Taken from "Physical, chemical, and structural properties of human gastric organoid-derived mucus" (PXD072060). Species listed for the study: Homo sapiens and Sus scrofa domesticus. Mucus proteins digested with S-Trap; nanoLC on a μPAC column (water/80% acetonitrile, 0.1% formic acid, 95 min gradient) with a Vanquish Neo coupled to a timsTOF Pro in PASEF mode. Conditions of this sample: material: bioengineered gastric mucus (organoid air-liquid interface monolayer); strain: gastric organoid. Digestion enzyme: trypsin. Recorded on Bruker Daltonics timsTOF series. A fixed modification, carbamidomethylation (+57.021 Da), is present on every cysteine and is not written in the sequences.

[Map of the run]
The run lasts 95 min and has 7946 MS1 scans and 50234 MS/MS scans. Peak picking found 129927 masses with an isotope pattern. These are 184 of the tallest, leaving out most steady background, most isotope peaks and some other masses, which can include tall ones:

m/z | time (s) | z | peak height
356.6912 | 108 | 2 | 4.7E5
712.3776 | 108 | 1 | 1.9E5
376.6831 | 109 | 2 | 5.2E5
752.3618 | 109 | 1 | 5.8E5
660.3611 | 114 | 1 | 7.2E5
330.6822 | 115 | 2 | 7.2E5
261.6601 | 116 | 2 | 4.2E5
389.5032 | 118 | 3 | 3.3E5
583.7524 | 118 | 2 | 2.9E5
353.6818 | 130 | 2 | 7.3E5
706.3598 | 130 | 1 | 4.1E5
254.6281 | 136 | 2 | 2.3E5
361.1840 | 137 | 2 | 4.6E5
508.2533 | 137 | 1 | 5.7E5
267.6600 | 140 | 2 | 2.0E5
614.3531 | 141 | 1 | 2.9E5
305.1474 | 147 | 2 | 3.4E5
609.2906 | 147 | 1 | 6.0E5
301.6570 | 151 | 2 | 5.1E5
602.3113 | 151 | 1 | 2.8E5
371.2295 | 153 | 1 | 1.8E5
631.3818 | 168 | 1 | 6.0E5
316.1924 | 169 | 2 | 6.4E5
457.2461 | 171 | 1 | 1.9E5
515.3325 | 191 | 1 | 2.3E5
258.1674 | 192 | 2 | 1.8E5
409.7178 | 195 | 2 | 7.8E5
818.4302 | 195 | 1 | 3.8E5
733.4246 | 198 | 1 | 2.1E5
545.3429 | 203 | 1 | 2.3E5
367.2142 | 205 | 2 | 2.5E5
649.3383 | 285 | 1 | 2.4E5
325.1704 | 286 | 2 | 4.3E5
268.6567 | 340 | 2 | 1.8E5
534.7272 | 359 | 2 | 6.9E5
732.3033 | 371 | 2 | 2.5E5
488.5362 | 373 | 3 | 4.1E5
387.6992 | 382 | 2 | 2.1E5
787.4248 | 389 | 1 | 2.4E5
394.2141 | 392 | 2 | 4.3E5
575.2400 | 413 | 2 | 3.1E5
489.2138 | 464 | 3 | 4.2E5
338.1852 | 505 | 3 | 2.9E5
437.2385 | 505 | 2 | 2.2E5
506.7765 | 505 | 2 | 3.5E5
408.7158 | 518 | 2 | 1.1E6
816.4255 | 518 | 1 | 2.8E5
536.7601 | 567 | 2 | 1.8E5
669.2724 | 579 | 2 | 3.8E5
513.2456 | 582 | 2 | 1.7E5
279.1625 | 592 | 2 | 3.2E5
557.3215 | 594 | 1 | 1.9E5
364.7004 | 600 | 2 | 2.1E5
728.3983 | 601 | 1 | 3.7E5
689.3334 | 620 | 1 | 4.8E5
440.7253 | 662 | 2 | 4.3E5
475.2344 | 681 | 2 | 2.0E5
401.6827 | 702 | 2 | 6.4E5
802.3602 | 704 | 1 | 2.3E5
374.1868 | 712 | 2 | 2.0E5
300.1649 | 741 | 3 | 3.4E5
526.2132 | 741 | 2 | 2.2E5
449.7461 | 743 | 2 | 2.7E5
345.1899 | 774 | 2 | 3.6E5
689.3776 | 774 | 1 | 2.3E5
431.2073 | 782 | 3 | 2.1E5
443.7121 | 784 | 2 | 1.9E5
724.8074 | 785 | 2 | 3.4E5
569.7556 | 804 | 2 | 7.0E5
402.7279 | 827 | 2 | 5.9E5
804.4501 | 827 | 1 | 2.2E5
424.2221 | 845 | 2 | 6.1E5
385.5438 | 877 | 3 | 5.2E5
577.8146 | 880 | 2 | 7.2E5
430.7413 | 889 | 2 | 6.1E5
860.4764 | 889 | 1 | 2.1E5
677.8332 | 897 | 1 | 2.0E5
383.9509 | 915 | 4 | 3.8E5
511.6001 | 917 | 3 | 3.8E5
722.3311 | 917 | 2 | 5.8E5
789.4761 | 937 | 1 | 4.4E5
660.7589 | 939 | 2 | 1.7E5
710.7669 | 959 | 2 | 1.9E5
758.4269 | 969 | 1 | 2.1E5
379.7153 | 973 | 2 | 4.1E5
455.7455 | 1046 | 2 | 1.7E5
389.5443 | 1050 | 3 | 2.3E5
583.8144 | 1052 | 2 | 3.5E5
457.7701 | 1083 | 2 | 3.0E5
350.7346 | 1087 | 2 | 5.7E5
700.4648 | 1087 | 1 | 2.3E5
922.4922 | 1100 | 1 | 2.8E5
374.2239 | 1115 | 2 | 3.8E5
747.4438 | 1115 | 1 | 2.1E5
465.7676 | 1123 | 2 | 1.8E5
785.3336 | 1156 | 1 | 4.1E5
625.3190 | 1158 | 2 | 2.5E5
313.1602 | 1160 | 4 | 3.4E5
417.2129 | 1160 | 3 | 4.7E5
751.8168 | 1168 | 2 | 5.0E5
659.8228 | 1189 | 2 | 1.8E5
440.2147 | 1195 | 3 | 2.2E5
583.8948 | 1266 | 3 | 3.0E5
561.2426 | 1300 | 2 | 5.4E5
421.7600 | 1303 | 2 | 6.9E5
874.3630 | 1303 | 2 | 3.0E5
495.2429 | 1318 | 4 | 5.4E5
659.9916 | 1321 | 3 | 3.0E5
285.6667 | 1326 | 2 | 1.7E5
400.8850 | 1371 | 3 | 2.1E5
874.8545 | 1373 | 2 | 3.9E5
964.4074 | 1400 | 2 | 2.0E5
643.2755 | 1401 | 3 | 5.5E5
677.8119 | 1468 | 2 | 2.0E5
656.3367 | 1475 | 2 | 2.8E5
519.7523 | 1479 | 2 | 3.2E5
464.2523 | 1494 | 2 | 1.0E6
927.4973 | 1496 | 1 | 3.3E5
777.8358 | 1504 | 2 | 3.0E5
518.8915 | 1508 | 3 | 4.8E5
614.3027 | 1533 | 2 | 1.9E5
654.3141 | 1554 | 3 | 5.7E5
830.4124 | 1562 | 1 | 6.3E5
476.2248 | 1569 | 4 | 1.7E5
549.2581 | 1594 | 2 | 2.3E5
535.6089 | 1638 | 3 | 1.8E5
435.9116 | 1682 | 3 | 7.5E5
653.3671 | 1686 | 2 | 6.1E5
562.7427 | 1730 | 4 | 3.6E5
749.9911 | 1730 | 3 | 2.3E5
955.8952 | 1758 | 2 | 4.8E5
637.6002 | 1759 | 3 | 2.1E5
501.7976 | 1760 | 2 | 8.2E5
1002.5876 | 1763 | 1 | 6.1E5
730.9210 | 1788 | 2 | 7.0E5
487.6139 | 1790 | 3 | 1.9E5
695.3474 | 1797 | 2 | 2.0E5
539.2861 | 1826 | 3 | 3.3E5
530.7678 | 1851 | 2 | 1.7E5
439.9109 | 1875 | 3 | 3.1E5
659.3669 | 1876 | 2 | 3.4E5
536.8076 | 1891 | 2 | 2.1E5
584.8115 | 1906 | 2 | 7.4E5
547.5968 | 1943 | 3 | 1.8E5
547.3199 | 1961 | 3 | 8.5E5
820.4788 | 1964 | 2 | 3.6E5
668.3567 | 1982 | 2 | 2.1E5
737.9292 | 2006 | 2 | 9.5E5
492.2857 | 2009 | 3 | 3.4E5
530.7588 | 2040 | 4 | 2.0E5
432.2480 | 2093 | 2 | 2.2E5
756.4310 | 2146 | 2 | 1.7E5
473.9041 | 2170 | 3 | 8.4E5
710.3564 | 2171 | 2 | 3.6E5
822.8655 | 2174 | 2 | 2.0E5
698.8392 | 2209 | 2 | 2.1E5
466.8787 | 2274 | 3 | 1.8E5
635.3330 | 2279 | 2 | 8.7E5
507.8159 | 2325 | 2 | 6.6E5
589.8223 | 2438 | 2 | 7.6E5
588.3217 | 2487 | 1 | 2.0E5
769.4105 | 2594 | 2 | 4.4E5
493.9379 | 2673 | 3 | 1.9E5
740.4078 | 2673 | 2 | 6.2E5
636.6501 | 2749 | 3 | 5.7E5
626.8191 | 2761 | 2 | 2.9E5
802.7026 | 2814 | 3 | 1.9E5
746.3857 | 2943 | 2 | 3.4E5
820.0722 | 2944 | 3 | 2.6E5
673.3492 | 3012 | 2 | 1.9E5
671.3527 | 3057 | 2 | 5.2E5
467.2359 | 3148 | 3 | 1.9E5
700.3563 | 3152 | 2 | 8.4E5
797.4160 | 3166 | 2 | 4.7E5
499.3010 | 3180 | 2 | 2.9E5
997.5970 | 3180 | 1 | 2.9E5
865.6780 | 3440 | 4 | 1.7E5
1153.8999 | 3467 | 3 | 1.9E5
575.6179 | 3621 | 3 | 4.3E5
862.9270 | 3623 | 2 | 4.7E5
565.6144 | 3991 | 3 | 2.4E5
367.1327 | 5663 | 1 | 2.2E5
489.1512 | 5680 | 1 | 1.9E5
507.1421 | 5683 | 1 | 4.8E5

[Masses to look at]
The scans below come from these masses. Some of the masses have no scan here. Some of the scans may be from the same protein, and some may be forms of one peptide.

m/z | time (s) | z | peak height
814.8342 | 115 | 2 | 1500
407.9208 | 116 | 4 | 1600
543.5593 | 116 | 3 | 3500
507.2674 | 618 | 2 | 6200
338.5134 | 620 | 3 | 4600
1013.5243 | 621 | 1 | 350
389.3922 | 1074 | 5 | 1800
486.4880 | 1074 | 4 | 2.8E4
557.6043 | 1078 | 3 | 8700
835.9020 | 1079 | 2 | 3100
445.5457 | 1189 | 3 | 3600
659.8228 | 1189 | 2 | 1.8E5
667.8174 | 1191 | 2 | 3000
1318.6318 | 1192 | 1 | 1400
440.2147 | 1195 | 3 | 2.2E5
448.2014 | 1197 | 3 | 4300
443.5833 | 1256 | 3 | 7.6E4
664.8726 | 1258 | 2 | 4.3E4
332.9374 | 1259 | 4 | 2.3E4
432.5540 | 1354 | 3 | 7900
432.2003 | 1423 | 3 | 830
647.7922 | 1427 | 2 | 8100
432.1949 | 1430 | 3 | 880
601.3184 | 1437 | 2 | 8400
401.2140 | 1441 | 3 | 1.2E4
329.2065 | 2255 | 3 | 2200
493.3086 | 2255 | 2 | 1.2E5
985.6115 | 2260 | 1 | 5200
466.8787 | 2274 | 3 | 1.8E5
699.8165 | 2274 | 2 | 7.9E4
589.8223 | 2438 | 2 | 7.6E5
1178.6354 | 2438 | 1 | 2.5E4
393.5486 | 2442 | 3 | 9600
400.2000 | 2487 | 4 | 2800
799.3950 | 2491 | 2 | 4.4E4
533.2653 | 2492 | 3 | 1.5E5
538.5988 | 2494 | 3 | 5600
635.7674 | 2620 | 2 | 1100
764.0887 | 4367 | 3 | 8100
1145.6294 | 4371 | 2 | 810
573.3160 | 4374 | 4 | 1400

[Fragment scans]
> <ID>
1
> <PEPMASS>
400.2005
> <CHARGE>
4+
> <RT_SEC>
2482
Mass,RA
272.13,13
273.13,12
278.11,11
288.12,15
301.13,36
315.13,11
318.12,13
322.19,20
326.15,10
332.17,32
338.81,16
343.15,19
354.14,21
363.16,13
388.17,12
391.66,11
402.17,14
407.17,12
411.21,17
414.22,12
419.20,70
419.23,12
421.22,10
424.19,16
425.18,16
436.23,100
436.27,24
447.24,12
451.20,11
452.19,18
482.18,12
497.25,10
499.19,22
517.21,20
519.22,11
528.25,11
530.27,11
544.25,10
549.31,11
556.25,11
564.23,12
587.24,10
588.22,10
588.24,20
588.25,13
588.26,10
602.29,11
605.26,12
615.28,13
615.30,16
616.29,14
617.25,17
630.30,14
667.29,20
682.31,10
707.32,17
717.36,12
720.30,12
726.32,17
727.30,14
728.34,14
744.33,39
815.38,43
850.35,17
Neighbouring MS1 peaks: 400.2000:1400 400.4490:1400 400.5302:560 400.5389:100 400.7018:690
Ion assignments: y2 322.19, int HSE 354.14, y3-NH3 419.20, int HSEA 425.18, y3 436.23, b4 528.25, y4 549.31, b5 615.28, b11-NH3^2 630.30, b6-H2O 726.32, b6-NH3 727.30, b6 744.33, b7 815.38
Interpretation: NLYHSEAFSINFR
Estimated confidence: confident

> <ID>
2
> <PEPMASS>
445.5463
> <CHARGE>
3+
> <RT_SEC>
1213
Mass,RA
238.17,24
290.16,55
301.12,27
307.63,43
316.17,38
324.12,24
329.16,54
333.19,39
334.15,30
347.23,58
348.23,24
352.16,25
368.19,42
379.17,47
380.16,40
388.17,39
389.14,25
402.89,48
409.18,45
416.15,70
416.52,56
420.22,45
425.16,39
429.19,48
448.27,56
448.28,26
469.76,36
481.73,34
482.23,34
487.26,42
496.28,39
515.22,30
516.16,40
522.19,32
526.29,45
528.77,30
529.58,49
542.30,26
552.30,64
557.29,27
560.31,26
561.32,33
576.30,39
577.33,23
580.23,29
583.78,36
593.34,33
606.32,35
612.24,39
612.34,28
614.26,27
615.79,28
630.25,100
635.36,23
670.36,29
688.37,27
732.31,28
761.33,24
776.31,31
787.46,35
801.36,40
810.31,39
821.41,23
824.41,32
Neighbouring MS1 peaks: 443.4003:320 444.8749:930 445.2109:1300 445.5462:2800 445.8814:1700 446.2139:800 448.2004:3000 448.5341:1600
Ion assignments: y3 347.23, b6^2 380.16, a3 388.17, b3 416.15, y4 448.27, b4 515.22, b5-H2O 612.24, b5 630.25
Interpretation: DFH(+15.99)VDEQTTVK
Estimated confidence: tentative

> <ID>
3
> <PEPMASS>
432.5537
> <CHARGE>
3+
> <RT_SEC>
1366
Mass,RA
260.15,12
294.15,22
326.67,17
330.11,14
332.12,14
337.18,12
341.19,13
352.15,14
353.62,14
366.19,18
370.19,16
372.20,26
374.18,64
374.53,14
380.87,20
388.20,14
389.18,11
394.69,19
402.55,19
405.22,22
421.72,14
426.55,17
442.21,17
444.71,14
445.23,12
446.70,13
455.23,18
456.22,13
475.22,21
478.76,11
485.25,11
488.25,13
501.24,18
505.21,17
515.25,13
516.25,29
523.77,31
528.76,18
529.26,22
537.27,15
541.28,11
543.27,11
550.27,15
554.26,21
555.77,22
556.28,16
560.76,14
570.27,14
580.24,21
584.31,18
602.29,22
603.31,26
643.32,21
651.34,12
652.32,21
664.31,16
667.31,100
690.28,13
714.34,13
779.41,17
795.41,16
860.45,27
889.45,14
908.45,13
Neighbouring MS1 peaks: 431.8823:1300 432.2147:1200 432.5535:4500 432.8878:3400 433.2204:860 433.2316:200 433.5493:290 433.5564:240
Ion assignments: b3 372.20, y3-H2O 389.18, precursor-H2O^3 426.55, b7^2 445.23, b4 501.24, y4 554.26, y8^2 555.77, y5 667.31, y6 795.41, b7 889.45
Interpretation: GKWEKP(+15.99)FEMK
Estimated confidence: tentative
Alternatives: GKWEKPFEM(+15.99)K (doubtful); GKW(+15.99)EKPFEMK (doubtful)
Localization is not certain.

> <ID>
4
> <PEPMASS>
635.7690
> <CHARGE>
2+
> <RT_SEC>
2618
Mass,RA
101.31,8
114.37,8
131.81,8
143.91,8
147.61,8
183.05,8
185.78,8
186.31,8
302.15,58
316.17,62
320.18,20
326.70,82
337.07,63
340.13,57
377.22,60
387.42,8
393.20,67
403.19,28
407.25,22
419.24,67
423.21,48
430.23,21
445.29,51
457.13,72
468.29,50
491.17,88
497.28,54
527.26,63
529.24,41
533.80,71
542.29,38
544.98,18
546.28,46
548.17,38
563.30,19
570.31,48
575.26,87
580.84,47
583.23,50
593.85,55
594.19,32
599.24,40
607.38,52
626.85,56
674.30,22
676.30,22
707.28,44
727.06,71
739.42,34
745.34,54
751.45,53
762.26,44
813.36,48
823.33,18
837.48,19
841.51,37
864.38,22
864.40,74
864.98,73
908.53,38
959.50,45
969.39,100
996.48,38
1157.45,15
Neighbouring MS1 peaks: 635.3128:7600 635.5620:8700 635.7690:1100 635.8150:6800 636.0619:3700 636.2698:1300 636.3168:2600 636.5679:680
Ion assignments: b3 302.15, y3 457.13, y4 594.19, y5 707.28, y7 969.39, y9 1157.45
Interpretation: LGMFDLHYCD
Estimated confidence: leaning

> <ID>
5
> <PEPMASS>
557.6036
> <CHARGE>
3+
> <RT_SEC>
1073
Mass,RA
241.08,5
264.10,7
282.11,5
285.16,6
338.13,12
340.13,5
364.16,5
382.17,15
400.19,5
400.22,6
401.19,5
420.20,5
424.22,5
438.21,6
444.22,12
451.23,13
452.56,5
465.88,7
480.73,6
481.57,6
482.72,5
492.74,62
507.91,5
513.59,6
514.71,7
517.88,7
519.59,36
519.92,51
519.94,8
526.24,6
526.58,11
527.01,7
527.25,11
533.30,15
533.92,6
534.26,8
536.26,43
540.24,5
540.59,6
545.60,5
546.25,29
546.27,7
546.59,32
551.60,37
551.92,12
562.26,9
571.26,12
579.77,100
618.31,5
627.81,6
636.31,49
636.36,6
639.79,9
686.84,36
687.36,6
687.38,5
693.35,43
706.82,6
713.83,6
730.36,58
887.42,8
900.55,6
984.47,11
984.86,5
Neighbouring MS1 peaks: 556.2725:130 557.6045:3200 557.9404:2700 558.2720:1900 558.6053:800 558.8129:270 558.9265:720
Ion assignments: b3-NH3 282.11, b4-H2O 382.17, y8^2 444.22, b10-H2O^2 480.73, y9^2 492.74, y15^3 519.59, y15^3+i 519.92, y10-H2O^2 527.25, y5 533.30, y10^2 536.26, precursor-H2O^3 551.60, precursor-NH3^3 551.92, y11-NH3^2 571.26, y11^2 579.77, y12-NH3^2 627.81, y12^2 636.31, b13-H2O^2 639.79, y13^2 686.84, y6 693.35, y14^2 730.36, y8 887.42, y9 984.47
Interpretation: NPSTISSPGHCASLSR
Estimated confidence: confident

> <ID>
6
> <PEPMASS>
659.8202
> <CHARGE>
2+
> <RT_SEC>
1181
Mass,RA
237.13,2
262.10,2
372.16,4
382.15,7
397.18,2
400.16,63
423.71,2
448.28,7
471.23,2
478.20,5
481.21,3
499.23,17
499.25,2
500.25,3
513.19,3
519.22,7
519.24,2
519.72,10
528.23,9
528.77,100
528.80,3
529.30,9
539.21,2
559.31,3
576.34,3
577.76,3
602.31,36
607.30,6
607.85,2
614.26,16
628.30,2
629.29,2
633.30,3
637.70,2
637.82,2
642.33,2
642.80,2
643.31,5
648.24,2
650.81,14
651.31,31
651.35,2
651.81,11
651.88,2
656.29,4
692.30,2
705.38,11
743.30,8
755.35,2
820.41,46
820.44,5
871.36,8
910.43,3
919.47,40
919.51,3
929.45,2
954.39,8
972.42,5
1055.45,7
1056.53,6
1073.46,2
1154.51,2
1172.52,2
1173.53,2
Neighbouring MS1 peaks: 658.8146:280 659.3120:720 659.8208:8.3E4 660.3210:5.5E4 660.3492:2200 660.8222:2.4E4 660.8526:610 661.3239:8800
Ion assignments: b6^2 372.16, b3-H2O 382.15, b3 400.16, y4 448.28, a4 471.23, b8-NH3^2 478.20, int HVDE 481.21, b4 499.23, b9-H2O^2 528.23, y9^2 528.77, y5-NH3 559.31, y5 576.34, b10-H2O^2 577.76, y10^2 602.31, b5 614.26, precursor-H2O^2 650.81, precursor-NH3^2 651.31, y6 705.38, b6 743.30, y7 820.41, b7 871.36, y8 919.47, b8-H2O 954.39, b8 972.42, b9-H2O 1055.45, y9 1056.53, b9 1073.46, b10-H2O 1154.51, b10 1172.52, b10+i 1173.53
Interpretation: DFHVDEQTTVK
Estimated confidence: confident

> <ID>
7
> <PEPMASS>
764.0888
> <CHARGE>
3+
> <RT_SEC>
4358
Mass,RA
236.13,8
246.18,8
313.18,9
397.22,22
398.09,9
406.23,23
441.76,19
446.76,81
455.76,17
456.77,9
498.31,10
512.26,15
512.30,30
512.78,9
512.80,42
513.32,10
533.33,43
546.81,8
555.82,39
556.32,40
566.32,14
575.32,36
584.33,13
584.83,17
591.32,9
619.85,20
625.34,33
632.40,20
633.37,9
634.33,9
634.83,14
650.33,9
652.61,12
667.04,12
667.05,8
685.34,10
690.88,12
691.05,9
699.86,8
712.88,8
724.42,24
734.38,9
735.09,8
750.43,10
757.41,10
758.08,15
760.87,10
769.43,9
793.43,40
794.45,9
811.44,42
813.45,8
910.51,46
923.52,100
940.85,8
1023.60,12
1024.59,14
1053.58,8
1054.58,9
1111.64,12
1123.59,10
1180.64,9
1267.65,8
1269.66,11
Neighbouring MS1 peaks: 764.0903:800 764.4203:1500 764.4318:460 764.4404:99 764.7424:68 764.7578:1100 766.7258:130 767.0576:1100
Ion assignments: y2 246.18, b6^2 313.18, b8-H2O^2 397.22, b8^2 406.23, b9-H2O^2 446.76, b9^2 455.76, b5 512.26, b10^2 512.30, y5 533.33, b11-H2O^2 546.81, b11^2 555.82, b11^2+i 556.32, b12-H2O^2 575.32, b12^2 584.33, b12^2+i 584.83, b13^2 619.85, b6 625.34, y6 632.40, y13^2 634.33, y14^2 690.88, b15^2 712.88, b7 724.42, precursor-H2O^3 758.08, b8-H2O 793.43, b8 811.44, b9 910.51, y9 923.52, b10 1023.60, b10+i 1024.59, y11 1123.59, y12 1180.64, y13 1267.65
Interpretation: RPSGNLVSVLSGAEGSFVSSLVK
Estimated confidence: confident

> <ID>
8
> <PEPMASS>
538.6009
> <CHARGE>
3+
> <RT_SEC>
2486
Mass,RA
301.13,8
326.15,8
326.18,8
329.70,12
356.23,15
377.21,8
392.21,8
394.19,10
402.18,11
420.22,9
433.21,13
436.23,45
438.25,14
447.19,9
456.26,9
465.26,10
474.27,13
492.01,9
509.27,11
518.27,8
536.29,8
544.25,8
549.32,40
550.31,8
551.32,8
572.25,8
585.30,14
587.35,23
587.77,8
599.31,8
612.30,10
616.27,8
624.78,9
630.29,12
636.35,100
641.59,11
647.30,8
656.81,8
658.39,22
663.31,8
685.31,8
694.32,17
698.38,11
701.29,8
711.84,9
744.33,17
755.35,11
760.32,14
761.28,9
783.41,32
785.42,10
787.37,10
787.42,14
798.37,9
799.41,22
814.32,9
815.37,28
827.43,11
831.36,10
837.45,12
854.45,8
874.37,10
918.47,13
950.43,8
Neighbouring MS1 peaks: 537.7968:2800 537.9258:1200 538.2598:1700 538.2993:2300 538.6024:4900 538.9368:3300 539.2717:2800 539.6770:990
Against scan 1, the neutral mass is about 16.01 Da heavier. Recurring here: that scan's y3 and y4. Shifted by that mass: that scan's b4 to 544.25, b6 to 760.32.
Ion assignments: y6^2 392.21, y3 436.23, b4 544.25, y4 549.32, y10^2 612.30, y5 636.35, y11-NH3^2 685.31, b6 760.32, y6 783.41, b7 831.36, y7 854.45
Interpretation: NLYH(+15.99)SEAFSINFR
Estimated confidence: fairly confident

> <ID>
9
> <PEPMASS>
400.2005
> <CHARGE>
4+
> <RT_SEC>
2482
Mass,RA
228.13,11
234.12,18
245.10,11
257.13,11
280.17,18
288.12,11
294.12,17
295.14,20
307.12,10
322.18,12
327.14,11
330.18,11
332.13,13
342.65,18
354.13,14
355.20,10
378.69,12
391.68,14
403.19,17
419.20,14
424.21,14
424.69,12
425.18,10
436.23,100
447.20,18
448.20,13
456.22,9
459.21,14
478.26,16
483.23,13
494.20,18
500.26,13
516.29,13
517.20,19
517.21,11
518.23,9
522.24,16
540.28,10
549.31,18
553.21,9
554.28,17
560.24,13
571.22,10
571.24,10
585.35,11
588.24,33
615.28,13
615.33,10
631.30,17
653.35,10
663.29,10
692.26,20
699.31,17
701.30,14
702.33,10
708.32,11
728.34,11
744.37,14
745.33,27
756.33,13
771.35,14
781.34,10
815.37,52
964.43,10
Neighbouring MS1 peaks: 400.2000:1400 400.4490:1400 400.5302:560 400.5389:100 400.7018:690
The same precursor as scan 1 and at about the same time. Recurring here: that scan's b5, b7, y2, y3 and y4.
Ion assignments: b2 228.13, int SEA 288.12, y2 322.18, y3-NH3 419.20, int HSEA 425.18, y3 436.23, int YHSE 517.20, y4 549.31, b5 615.28, b7 815.37
Interpretation: NLYHSEAFSINFR
Estimated confidence: confident

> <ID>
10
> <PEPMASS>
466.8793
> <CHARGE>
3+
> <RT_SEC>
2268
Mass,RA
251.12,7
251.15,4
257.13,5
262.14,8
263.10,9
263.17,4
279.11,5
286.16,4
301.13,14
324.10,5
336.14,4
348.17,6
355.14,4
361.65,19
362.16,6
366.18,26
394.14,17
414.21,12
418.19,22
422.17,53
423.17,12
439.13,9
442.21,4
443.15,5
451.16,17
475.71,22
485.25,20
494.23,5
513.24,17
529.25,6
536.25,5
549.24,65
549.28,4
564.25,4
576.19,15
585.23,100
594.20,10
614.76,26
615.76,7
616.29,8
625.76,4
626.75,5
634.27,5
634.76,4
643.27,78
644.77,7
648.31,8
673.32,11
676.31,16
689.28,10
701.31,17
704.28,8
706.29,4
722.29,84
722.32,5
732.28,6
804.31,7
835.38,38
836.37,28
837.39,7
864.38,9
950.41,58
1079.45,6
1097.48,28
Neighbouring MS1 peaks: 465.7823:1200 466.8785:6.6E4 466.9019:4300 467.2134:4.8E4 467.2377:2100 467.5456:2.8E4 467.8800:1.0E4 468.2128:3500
Ion assignments: int LH 251.15, y2 262.14, int FD 263.10, int HY 301.13, int YC 324.10, int GMF 336.14, y5^2 361.65, int DLH 366.18, int MFD 394.14, int LHY 414.21, y6^2 418.19, y3 422.17, int YCD 439.13, int GMFD 451.16, y7^2 475.71, int FDLH 513.24, int DLHY 529.25, a5 536.25, y8^2 549.24, b5 564.25, int HYCD 576.19, y4 585.23, y9^2 614.76, b10^2 626.75, y10-H2O^2 634.27, y10-NH3^2 634.76, y10^2 643.27, y5-H2O 704.28, y5 722.29, y6 835.38, y7 950.41, y8-H2O 1079.45, y8 1097.48
Interpretation: LGMFDLHYCDK
Estimated confidence: confident

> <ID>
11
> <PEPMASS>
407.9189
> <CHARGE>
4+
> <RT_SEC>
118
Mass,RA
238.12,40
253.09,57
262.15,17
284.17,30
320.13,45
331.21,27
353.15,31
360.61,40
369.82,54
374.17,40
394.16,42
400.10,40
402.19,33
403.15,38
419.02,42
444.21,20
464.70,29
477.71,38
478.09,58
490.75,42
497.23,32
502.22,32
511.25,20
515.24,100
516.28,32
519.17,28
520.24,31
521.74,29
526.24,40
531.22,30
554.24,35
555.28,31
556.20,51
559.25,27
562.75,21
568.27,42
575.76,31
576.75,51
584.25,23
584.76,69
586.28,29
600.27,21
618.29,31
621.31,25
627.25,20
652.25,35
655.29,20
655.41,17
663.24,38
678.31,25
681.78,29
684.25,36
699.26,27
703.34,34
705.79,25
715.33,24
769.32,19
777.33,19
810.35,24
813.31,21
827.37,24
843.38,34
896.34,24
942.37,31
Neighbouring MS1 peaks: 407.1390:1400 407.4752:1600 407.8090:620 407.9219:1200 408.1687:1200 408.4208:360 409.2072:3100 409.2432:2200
Ion assignments: y2 284.17, y4-H2O 497.23, y4 515.24, y10-H2O^2 575.76, y10^2 584.76, y5 586.28, y6 715.33, y7 843.38, b8-H2O 896.34
Interpretation: ETDDTSHQEAACHK
Estimated confidence: fairly confident

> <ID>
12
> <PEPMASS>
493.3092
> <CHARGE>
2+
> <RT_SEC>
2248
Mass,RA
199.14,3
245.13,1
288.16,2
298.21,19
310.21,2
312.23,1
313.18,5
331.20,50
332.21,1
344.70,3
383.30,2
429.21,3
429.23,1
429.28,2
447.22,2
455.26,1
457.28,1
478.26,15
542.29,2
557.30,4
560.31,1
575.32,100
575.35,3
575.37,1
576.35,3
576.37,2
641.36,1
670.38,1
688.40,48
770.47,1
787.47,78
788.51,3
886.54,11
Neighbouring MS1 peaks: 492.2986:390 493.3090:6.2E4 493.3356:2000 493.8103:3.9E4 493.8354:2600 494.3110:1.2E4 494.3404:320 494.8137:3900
Ion assignments: b2 199.14, y7^2 288.16, b3 298.21, int VVL 312.23, y8^2 344.70, y7-H2O 557.30, y7 575.32, y8-H2O 670.38, y8 688.40, y9 787.47, y10 886.54
Interpretation: VVVLGSAGVGK
Estimated confidence: fairly confident

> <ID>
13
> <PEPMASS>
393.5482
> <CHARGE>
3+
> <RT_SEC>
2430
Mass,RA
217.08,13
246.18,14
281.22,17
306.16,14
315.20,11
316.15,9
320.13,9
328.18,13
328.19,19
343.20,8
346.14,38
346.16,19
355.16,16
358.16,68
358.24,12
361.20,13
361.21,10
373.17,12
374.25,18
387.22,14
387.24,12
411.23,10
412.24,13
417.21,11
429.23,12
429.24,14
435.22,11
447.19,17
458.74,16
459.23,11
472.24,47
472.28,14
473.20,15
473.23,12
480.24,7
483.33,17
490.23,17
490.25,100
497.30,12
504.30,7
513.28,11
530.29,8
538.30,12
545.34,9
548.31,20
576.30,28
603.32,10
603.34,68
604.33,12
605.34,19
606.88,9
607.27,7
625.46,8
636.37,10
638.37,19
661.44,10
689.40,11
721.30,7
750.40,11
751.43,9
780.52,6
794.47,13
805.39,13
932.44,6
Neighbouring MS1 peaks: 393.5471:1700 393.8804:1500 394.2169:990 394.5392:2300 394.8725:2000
Ion assignments: y2 246.18, b3 328.19, y3-H2O 343.20, int LED 358.16, y3 361.21, b4-H2O 411.23, b4 429.24, y4-H2O 472.24, y4-NH3 473.23, y4 490.25, a5 548.31, b5 576.30, y5 603.34, b6 689.40, y6 750.40
Interpretation: LVDTFLEDVK
Estimated confidence: confident

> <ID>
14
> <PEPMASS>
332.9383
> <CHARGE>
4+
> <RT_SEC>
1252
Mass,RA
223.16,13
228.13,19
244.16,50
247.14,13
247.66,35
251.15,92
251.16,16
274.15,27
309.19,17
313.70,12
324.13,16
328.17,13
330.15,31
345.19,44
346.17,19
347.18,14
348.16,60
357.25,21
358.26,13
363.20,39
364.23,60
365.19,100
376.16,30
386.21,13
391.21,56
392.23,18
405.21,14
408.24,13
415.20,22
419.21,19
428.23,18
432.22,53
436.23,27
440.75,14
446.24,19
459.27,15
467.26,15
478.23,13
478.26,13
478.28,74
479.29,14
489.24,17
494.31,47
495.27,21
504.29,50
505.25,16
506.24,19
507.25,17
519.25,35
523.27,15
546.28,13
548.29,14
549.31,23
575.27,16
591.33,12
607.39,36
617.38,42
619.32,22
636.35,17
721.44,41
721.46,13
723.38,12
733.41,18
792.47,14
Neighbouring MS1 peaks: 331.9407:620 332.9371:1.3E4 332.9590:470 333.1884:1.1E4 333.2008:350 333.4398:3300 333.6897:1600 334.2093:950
Ion assignments: y2 244.16, y4^2 247.66, b2-H2O 274.15, b3-H2O 345.19, y3 357.25, b3 363.20, int LHL 364.23, int NLH 365.19, int SANL 386.21, b4-H2O 432.22, int ANLH 436.23, b9-NH3^2 478.23, int NLHL 478.28, y4 494.31, b5-H2O 519.25, y5 607.39, y6 721.44, y7 792.47
Interpretation: KYASSANLHLPK
Estimated confidence: confident

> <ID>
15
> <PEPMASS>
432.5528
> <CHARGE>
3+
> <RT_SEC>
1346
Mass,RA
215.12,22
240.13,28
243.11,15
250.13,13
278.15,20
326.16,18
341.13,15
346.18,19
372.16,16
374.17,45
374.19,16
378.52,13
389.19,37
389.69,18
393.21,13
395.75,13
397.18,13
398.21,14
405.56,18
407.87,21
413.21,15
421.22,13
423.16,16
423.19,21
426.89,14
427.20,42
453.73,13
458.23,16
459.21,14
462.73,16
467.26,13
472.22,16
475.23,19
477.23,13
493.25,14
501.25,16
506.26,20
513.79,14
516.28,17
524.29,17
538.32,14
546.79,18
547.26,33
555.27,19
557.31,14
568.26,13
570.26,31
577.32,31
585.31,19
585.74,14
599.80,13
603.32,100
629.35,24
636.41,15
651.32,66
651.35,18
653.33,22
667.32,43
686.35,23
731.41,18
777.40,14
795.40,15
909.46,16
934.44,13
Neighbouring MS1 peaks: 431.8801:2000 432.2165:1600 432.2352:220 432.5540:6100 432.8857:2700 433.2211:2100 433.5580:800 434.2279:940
Ion assignments: -
Interpretation: unknown

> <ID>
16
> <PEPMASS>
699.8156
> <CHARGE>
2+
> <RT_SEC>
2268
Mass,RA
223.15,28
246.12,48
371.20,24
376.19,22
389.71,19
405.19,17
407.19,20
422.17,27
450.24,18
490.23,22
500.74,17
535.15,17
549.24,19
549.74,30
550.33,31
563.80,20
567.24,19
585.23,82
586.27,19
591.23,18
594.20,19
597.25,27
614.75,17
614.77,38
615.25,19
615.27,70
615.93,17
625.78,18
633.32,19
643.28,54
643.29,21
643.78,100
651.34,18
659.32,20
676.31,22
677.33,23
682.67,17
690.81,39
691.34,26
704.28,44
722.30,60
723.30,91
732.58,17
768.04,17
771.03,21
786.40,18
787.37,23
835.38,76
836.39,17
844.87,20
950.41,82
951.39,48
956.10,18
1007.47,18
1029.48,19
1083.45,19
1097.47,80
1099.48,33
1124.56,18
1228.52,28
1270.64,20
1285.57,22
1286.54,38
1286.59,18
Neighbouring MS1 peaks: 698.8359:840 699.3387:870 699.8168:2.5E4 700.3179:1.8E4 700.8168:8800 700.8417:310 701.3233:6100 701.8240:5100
Same neutral mass as scan 10, in a different charge state and at about the same time. Shared peaks include scan 10's y4, y5, y6, y7, y8, y8^2, y9^2 and y10^2.
Ion assignments: int FDL 376.19, y3 422.17, y8^2 549.24, y4 585.23, y9^2 614.75, y10^2 643.28, b6-H2O 659.32, b6 677.33, precursor-H2O^2 690.81, y5-H2O 704.28, y5 722.30, y6 835.38, y7 950.41, y8 1097.47, y9 1228.52
Interpretation: LGMFDLHYCDK
Estimated confidence: confident

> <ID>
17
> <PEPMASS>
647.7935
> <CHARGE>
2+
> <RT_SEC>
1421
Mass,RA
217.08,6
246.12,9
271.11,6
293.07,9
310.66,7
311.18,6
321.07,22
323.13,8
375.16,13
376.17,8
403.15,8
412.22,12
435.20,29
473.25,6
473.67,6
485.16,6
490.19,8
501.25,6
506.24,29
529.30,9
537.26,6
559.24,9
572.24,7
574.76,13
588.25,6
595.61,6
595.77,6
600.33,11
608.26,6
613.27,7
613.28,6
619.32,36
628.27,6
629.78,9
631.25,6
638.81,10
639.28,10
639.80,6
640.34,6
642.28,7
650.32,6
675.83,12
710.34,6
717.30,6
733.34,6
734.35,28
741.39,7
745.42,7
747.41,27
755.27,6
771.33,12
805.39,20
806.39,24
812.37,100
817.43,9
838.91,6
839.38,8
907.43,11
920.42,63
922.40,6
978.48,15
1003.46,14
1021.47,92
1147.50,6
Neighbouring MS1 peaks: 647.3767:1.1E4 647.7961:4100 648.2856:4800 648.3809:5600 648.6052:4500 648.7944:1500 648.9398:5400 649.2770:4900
Ion assignments: a2 246.12, b3 375.16, int TDAD 403.15, y3 435.20, b4 490.19, y4 506.24, y10-NH3^2 595.77, y5 619.32, precursor-NH3^2 639.28, y6 734.35, b7-H2O 771.33, y7 805.39, y8 920.42, y9-H2O 1003.46, y9 1021.47
Interpretation: SWTDADLACQK
Estimated confidence: confident

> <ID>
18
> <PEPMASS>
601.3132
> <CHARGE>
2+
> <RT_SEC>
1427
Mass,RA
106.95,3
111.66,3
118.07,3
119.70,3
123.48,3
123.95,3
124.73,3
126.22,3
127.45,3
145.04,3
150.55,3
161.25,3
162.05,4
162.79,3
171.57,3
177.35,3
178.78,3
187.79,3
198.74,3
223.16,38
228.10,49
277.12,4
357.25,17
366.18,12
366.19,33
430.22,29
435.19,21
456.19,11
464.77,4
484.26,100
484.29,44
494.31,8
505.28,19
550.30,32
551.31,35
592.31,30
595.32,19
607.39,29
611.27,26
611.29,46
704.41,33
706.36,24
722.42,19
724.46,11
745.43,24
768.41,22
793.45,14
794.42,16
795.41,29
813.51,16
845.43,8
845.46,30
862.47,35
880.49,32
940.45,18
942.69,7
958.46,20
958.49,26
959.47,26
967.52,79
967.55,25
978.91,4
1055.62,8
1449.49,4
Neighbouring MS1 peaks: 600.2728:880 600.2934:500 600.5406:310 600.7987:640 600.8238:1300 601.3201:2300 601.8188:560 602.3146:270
Relative to scan 14, the neutral mass is about 127.11 Da lighter. Recurring here: scan 14's y3, y4 and y5.
Ion assignments: y3 357.25, int N(+0.98)LH 366.18, y9^2 484.26, y4 494.31, precursor-H2O^2 592.31, y5 607.39, y6 722.42, y8-H2O 862.47, y8 880.49, b9-H2O 940.45, b9 958.46, y9 967.52
Interpretation: YASSAN(+0.98)LHLPK
Estimated confidence: confident

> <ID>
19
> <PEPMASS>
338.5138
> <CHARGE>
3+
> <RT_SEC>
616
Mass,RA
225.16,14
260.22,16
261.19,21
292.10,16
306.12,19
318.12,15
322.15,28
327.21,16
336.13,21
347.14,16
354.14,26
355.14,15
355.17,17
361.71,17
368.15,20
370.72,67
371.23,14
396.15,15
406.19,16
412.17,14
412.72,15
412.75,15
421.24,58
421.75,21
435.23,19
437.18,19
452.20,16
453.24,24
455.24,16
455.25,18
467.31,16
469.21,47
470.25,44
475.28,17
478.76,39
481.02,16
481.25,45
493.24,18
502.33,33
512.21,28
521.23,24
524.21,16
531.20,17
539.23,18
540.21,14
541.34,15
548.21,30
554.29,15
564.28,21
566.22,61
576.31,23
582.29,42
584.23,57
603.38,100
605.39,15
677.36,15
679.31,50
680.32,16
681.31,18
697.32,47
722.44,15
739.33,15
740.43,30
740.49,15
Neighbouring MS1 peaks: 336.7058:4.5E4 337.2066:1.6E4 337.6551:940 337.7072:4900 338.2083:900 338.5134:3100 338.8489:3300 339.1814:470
Ion assignments: y6^2 370.72, y7^2 421.24, int THTE 469.21, y8^2 478.76, y4 502.33, b5 512.21, y5 603.38, y6 740.43
Interpretation: GN(+0.98)THTEILK
Estimated confidence: fairly confident

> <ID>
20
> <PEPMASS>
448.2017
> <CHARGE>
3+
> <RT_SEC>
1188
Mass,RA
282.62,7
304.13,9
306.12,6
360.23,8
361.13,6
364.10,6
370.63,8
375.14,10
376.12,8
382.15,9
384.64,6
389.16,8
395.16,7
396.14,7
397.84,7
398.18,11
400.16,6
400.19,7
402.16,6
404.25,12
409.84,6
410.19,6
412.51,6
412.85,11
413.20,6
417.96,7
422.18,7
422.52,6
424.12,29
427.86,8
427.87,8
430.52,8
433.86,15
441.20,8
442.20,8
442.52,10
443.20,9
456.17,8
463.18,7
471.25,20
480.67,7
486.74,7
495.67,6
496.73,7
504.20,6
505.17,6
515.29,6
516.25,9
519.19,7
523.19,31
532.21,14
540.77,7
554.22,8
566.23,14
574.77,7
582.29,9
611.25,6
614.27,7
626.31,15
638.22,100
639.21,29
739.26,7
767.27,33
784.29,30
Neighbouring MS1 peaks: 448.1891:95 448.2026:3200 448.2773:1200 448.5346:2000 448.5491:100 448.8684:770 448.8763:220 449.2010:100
Ion assignments: -
Interpretation: unidentified

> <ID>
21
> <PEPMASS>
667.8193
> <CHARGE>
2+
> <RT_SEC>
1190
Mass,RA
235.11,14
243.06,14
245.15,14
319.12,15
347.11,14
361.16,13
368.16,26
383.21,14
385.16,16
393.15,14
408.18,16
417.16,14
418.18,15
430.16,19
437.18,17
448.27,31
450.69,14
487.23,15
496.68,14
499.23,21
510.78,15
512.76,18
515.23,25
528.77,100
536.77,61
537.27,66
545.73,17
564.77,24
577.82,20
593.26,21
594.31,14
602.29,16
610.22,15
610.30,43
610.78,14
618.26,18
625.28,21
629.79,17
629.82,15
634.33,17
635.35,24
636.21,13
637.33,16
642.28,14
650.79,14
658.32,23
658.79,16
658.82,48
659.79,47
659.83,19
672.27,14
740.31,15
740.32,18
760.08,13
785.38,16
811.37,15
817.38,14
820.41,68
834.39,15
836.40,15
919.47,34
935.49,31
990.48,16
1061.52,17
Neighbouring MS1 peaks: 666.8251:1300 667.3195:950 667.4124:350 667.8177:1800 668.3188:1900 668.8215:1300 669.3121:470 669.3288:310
Against scan 6, this peptide measures about 16.00 Da heavier. Shared peaks include that scan's y4, y7 and y8. Moved by the same mass, divided by the ion's charge: that scan's b4 to 515.23, y9^2 to 536.77, y10^2 to 610.30.
Ion assignments: a2 235.11, int H(+15.99)VD 368.16, y4 448.27, b4 515.23, y9^2 536.77, y9^2+i 537.27, y10^2 610.30, precursor-H2O^2 658.82, y7 820.41, y8 919.47
Interpretation: DFH(+15.99)VDEQTTVK
Estimated confidence: leaning

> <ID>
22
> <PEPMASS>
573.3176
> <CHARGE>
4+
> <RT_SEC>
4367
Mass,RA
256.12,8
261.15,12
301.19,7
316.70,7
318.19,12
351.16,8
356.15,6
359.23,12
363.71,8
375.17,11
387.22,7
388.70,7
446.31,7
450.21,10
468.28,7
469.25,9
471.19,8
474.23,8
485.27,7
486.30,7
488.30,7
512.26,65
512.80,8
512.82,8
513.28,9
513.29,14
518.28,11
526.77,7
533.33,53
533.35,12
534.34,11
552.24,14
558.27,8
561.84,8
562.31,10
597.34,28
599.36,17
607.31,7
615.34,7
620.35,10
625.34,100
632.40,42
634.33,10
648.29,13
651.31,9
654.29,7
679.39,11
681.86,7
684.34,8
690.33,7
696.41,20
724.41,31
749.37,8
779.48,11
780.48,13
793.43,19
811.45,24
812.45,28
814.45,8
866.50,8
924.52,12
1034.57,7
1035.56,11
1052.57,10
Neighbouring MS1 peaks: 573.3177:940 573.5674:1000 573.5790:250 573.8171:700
Same neutral mass as scan 7, at another charge and at about the same time. The peaks in common include that scan's b5, b6, b7, b8, y5, y6 and y13^2.
Ion assignments: y6^2 316.70, int PSGN 356.15, y4 446.31, b5 512.26, y10-NH3^2 518.28, y5 533.33, y11^2 562.31, a6 597.34, b6 625.34, y6 632.40, y13^2 634.33, y14-H2O^2 681.86, a7 696.41, b7 724.41, y7 779.48, b8-H2O 793.43, b8 811.45, y8 866.50, y10-H2O 1034.57, y10-NH3 1035.56, y10 1052.57
Interpretation: RPSGNLVSVLSGAEGSFVSSLVK
Estimated confidence: confident

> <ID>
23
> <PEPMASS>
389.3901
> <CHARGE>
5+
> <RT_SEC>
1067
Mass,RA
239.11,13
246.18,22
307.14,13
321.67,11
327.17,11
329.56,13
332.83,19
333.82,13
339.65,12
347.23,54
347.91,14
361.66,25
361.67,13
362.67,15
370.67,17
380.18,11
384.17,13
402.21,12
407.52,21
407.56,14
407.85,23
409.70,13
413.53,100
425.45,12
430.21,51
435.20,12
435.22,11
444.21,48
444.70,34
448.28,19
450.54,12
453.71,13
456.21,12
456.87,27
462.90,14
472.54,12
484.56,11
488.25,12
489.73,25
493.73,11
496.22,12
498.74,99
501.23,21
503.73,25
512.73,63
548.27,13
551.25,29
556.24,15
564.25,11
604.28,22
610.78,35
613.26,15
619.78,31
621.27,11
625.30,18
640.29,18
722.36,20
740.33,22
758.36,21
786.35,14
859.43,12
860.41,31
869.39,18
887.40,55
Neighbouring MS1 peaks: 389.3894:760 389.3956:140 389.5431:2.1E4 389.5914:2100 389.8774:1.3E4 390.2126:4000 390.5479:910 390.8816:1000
Ion assignments: b2 239.11, y2 246.18, y3 347.23, b6-H2O^2 361.66, b6^2 370.67, b10^3 413.53, b7-H2O^2 435.20, b7^2 444.21, y4 448.28, int TTER 488.25, b8-H2O^2 503.73, b8^2 512.73, b10-H2O^2 610.78, b10^2 619.78, b5 625.30, b6 740.33, b7-H2O 869.39, b7 887.40
Interpretation: HTTERDFHVDEQTTVK
Estimated confidence: confident

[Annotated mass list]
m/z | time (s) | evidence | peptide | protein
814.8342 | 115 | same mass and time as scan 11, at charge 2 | ETDDTSHQEAACHK | SERPINA1 of Bos taurus, a contaminant
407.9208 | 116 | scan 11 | ETDDTSHQEAACHK | SERPINA1 of Bos taurus, a contaminant
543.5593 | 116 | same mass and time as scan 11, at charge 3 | ETDDTSHQEAACHK | SERPINA1 of Bos taurus, a contaminant
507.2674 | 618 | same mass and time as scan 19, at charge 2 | GN(+0.98)THTEILK | SERPINA1 of Bos taurus, a contaminant
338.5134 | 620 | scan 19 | GN(+0.98)THTEILK | SERPINA1 of Bos taurus, a contaminant
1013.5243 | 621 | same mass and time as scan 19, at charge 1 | GN(+0.98)THTEILK | SERPINA1 of Bos taurus, a contaminant
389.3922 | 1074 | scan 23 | HTTERDFHVDEQTTVK | SERPINA1 of Bos taurus, a contaminant
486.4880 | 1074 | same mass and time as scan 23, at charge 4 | HTTERDFHVDEQTTVK | SERPINA1 of Bos taurus, a contaminant
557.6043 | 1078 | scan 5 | NPSTISSPGHCASLSR | REG3A
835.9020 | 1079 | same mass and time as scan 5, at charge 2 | NPSTISSPGHCASLSR | REG3A
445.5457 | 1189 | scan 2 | DFH(+15.99)VDEQTTVK (only a guess) | SERPINA1 of Bos taurus, a contaminant, if the peptide is right
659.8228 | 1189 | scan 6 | DFHVDEQTTVK | SERPINA1 of Bos taurus, a contaminant
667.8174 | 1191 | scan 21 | DFH(+15.99)VDEQTTVK (uncertain) | SERPINA1 of Bos taurus, a contaminant, if the peptide is right
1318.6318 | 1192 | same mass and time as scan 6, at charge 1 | DFHVDEQTTVK | SERPINA1 of Bos taurus, a contaminant
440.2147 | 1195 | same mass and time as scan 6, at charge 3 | DFHVDEQTTVK | SERPINA1 of Bos taurus, a contaminant
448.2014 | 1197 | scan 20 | unlabelled | -
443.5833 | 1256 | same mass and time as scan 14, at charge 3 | KYASSANLHLPK | SERPINA1 of Bos taurus, a contaminant
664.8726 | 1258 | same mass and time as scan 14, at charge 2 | KYASSANLHLPK | SERPINA1 of Bos taurus, a contaminant
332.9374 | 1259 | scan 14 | KYASSANLHLPK | SERPINA1 of Bos taurus, a contaminant
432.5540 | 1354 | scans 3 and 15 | GKWEKP(+15.99)FEMK (only a guess) | SERPINA1 of Bos taurus, a contaminant, if the peptide is right
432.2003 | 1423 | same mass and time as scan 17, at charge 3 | SWTDADLACQK | REG3A
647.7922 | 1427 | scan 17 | SWTDADLACQK | REG3A
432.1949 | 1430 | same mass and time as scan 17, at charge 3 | SWTDADLACQK | REG3A
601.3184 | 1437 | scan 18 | YASSAN(+0.98)LHLPK | SERPINA1 of Bos taurus, a contaminant
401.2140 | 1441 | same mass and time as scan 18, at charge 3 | YASSAN(+0.98)LHLPK | SERPINA1 of Bos taurus, a contaminant
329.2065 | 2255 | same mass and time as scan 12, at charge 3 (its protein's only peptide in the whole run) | VVVLGSAGVGK | DIRAS3 (rests on one peptide)
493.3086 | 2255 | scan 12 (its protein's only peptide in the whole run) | VVVLGSAGVGK | DIRAS3 (rests on one peptide)
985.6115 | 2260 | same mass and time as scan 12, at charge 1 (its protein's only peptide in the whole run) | VVVLGSAGVGK | DIRAS3 (rests on one peptide)
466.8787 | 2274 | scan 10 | LGMFDLHYCDK | SERPINA1 of Bos taurus, a contaminant
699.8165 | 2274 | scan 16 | LGMFDLHYCDK | SERPINA1 of Bos taurus, a contaminant
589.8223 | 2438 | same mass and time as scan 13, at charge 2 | LVDTFLEDVK | SERPINA1 of Bos taurus, a contaminant
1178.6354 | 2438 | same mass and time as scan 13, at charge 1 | LVDTFLEDVK | SERPINA1 of Bos taurus, a contaminant
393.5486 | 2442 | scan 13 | LVDTFLEDVK | SERPINA1 of Bos taurus, a contaminant
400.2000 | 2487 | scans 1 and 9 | NLYHSEAFSINFR | SERPINA1 of Bos taurus, a contaminant
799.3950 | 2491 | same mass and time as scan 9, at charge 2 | NLYHSEAFSINFR | SERPINA1 of Bos taurus, a contaminant
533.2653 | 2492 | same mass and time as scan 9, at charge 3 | NLYHSEAFSINFR | SERPINA1 of Bos taurus, a contaminant
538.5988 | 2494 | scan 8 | NLYH(+15.99)SEAFSINFR | SERPINA1 of Bos taurus, a contaminant
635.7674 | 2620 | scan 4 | LGMFDLHYCD (uncertain) | SERPINA1 of Bos taurus, a contaminant, if the peptide is right
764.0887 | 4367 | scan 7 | RPSGNLVSVLSGAEGSFVSSLVK | REG3A
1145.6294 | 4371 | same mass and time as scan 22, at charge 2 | RPSGNLVSVLSGAEGSFVSSLVK | REG3A
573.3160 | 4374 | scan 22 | RPSGNLVSVLSGAEGSFVSSLVK | REG3A

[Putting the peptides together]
- Scans 1, 6, 8, 9, 10, 11, 13, 14, 16, 18, 19 and 23: 9 peptides of Alpha-1-antiproteinase (SERPINA1, P34955, Bos taurus), a common contaminant. These scans cover residues 34-47, 92-100, 148-170, 224-239, 246-256 and 301-312 of its 416 residues. Scans 2, 3, 4 and 21 may belong here too.
- Scans 5, 7, 17 and 22: 3 peptides of Regenerating islet-derived protein 3-alpha (REG3A, Q06141). These scans cover residues 60-93 and 136-151 of its 175 residues.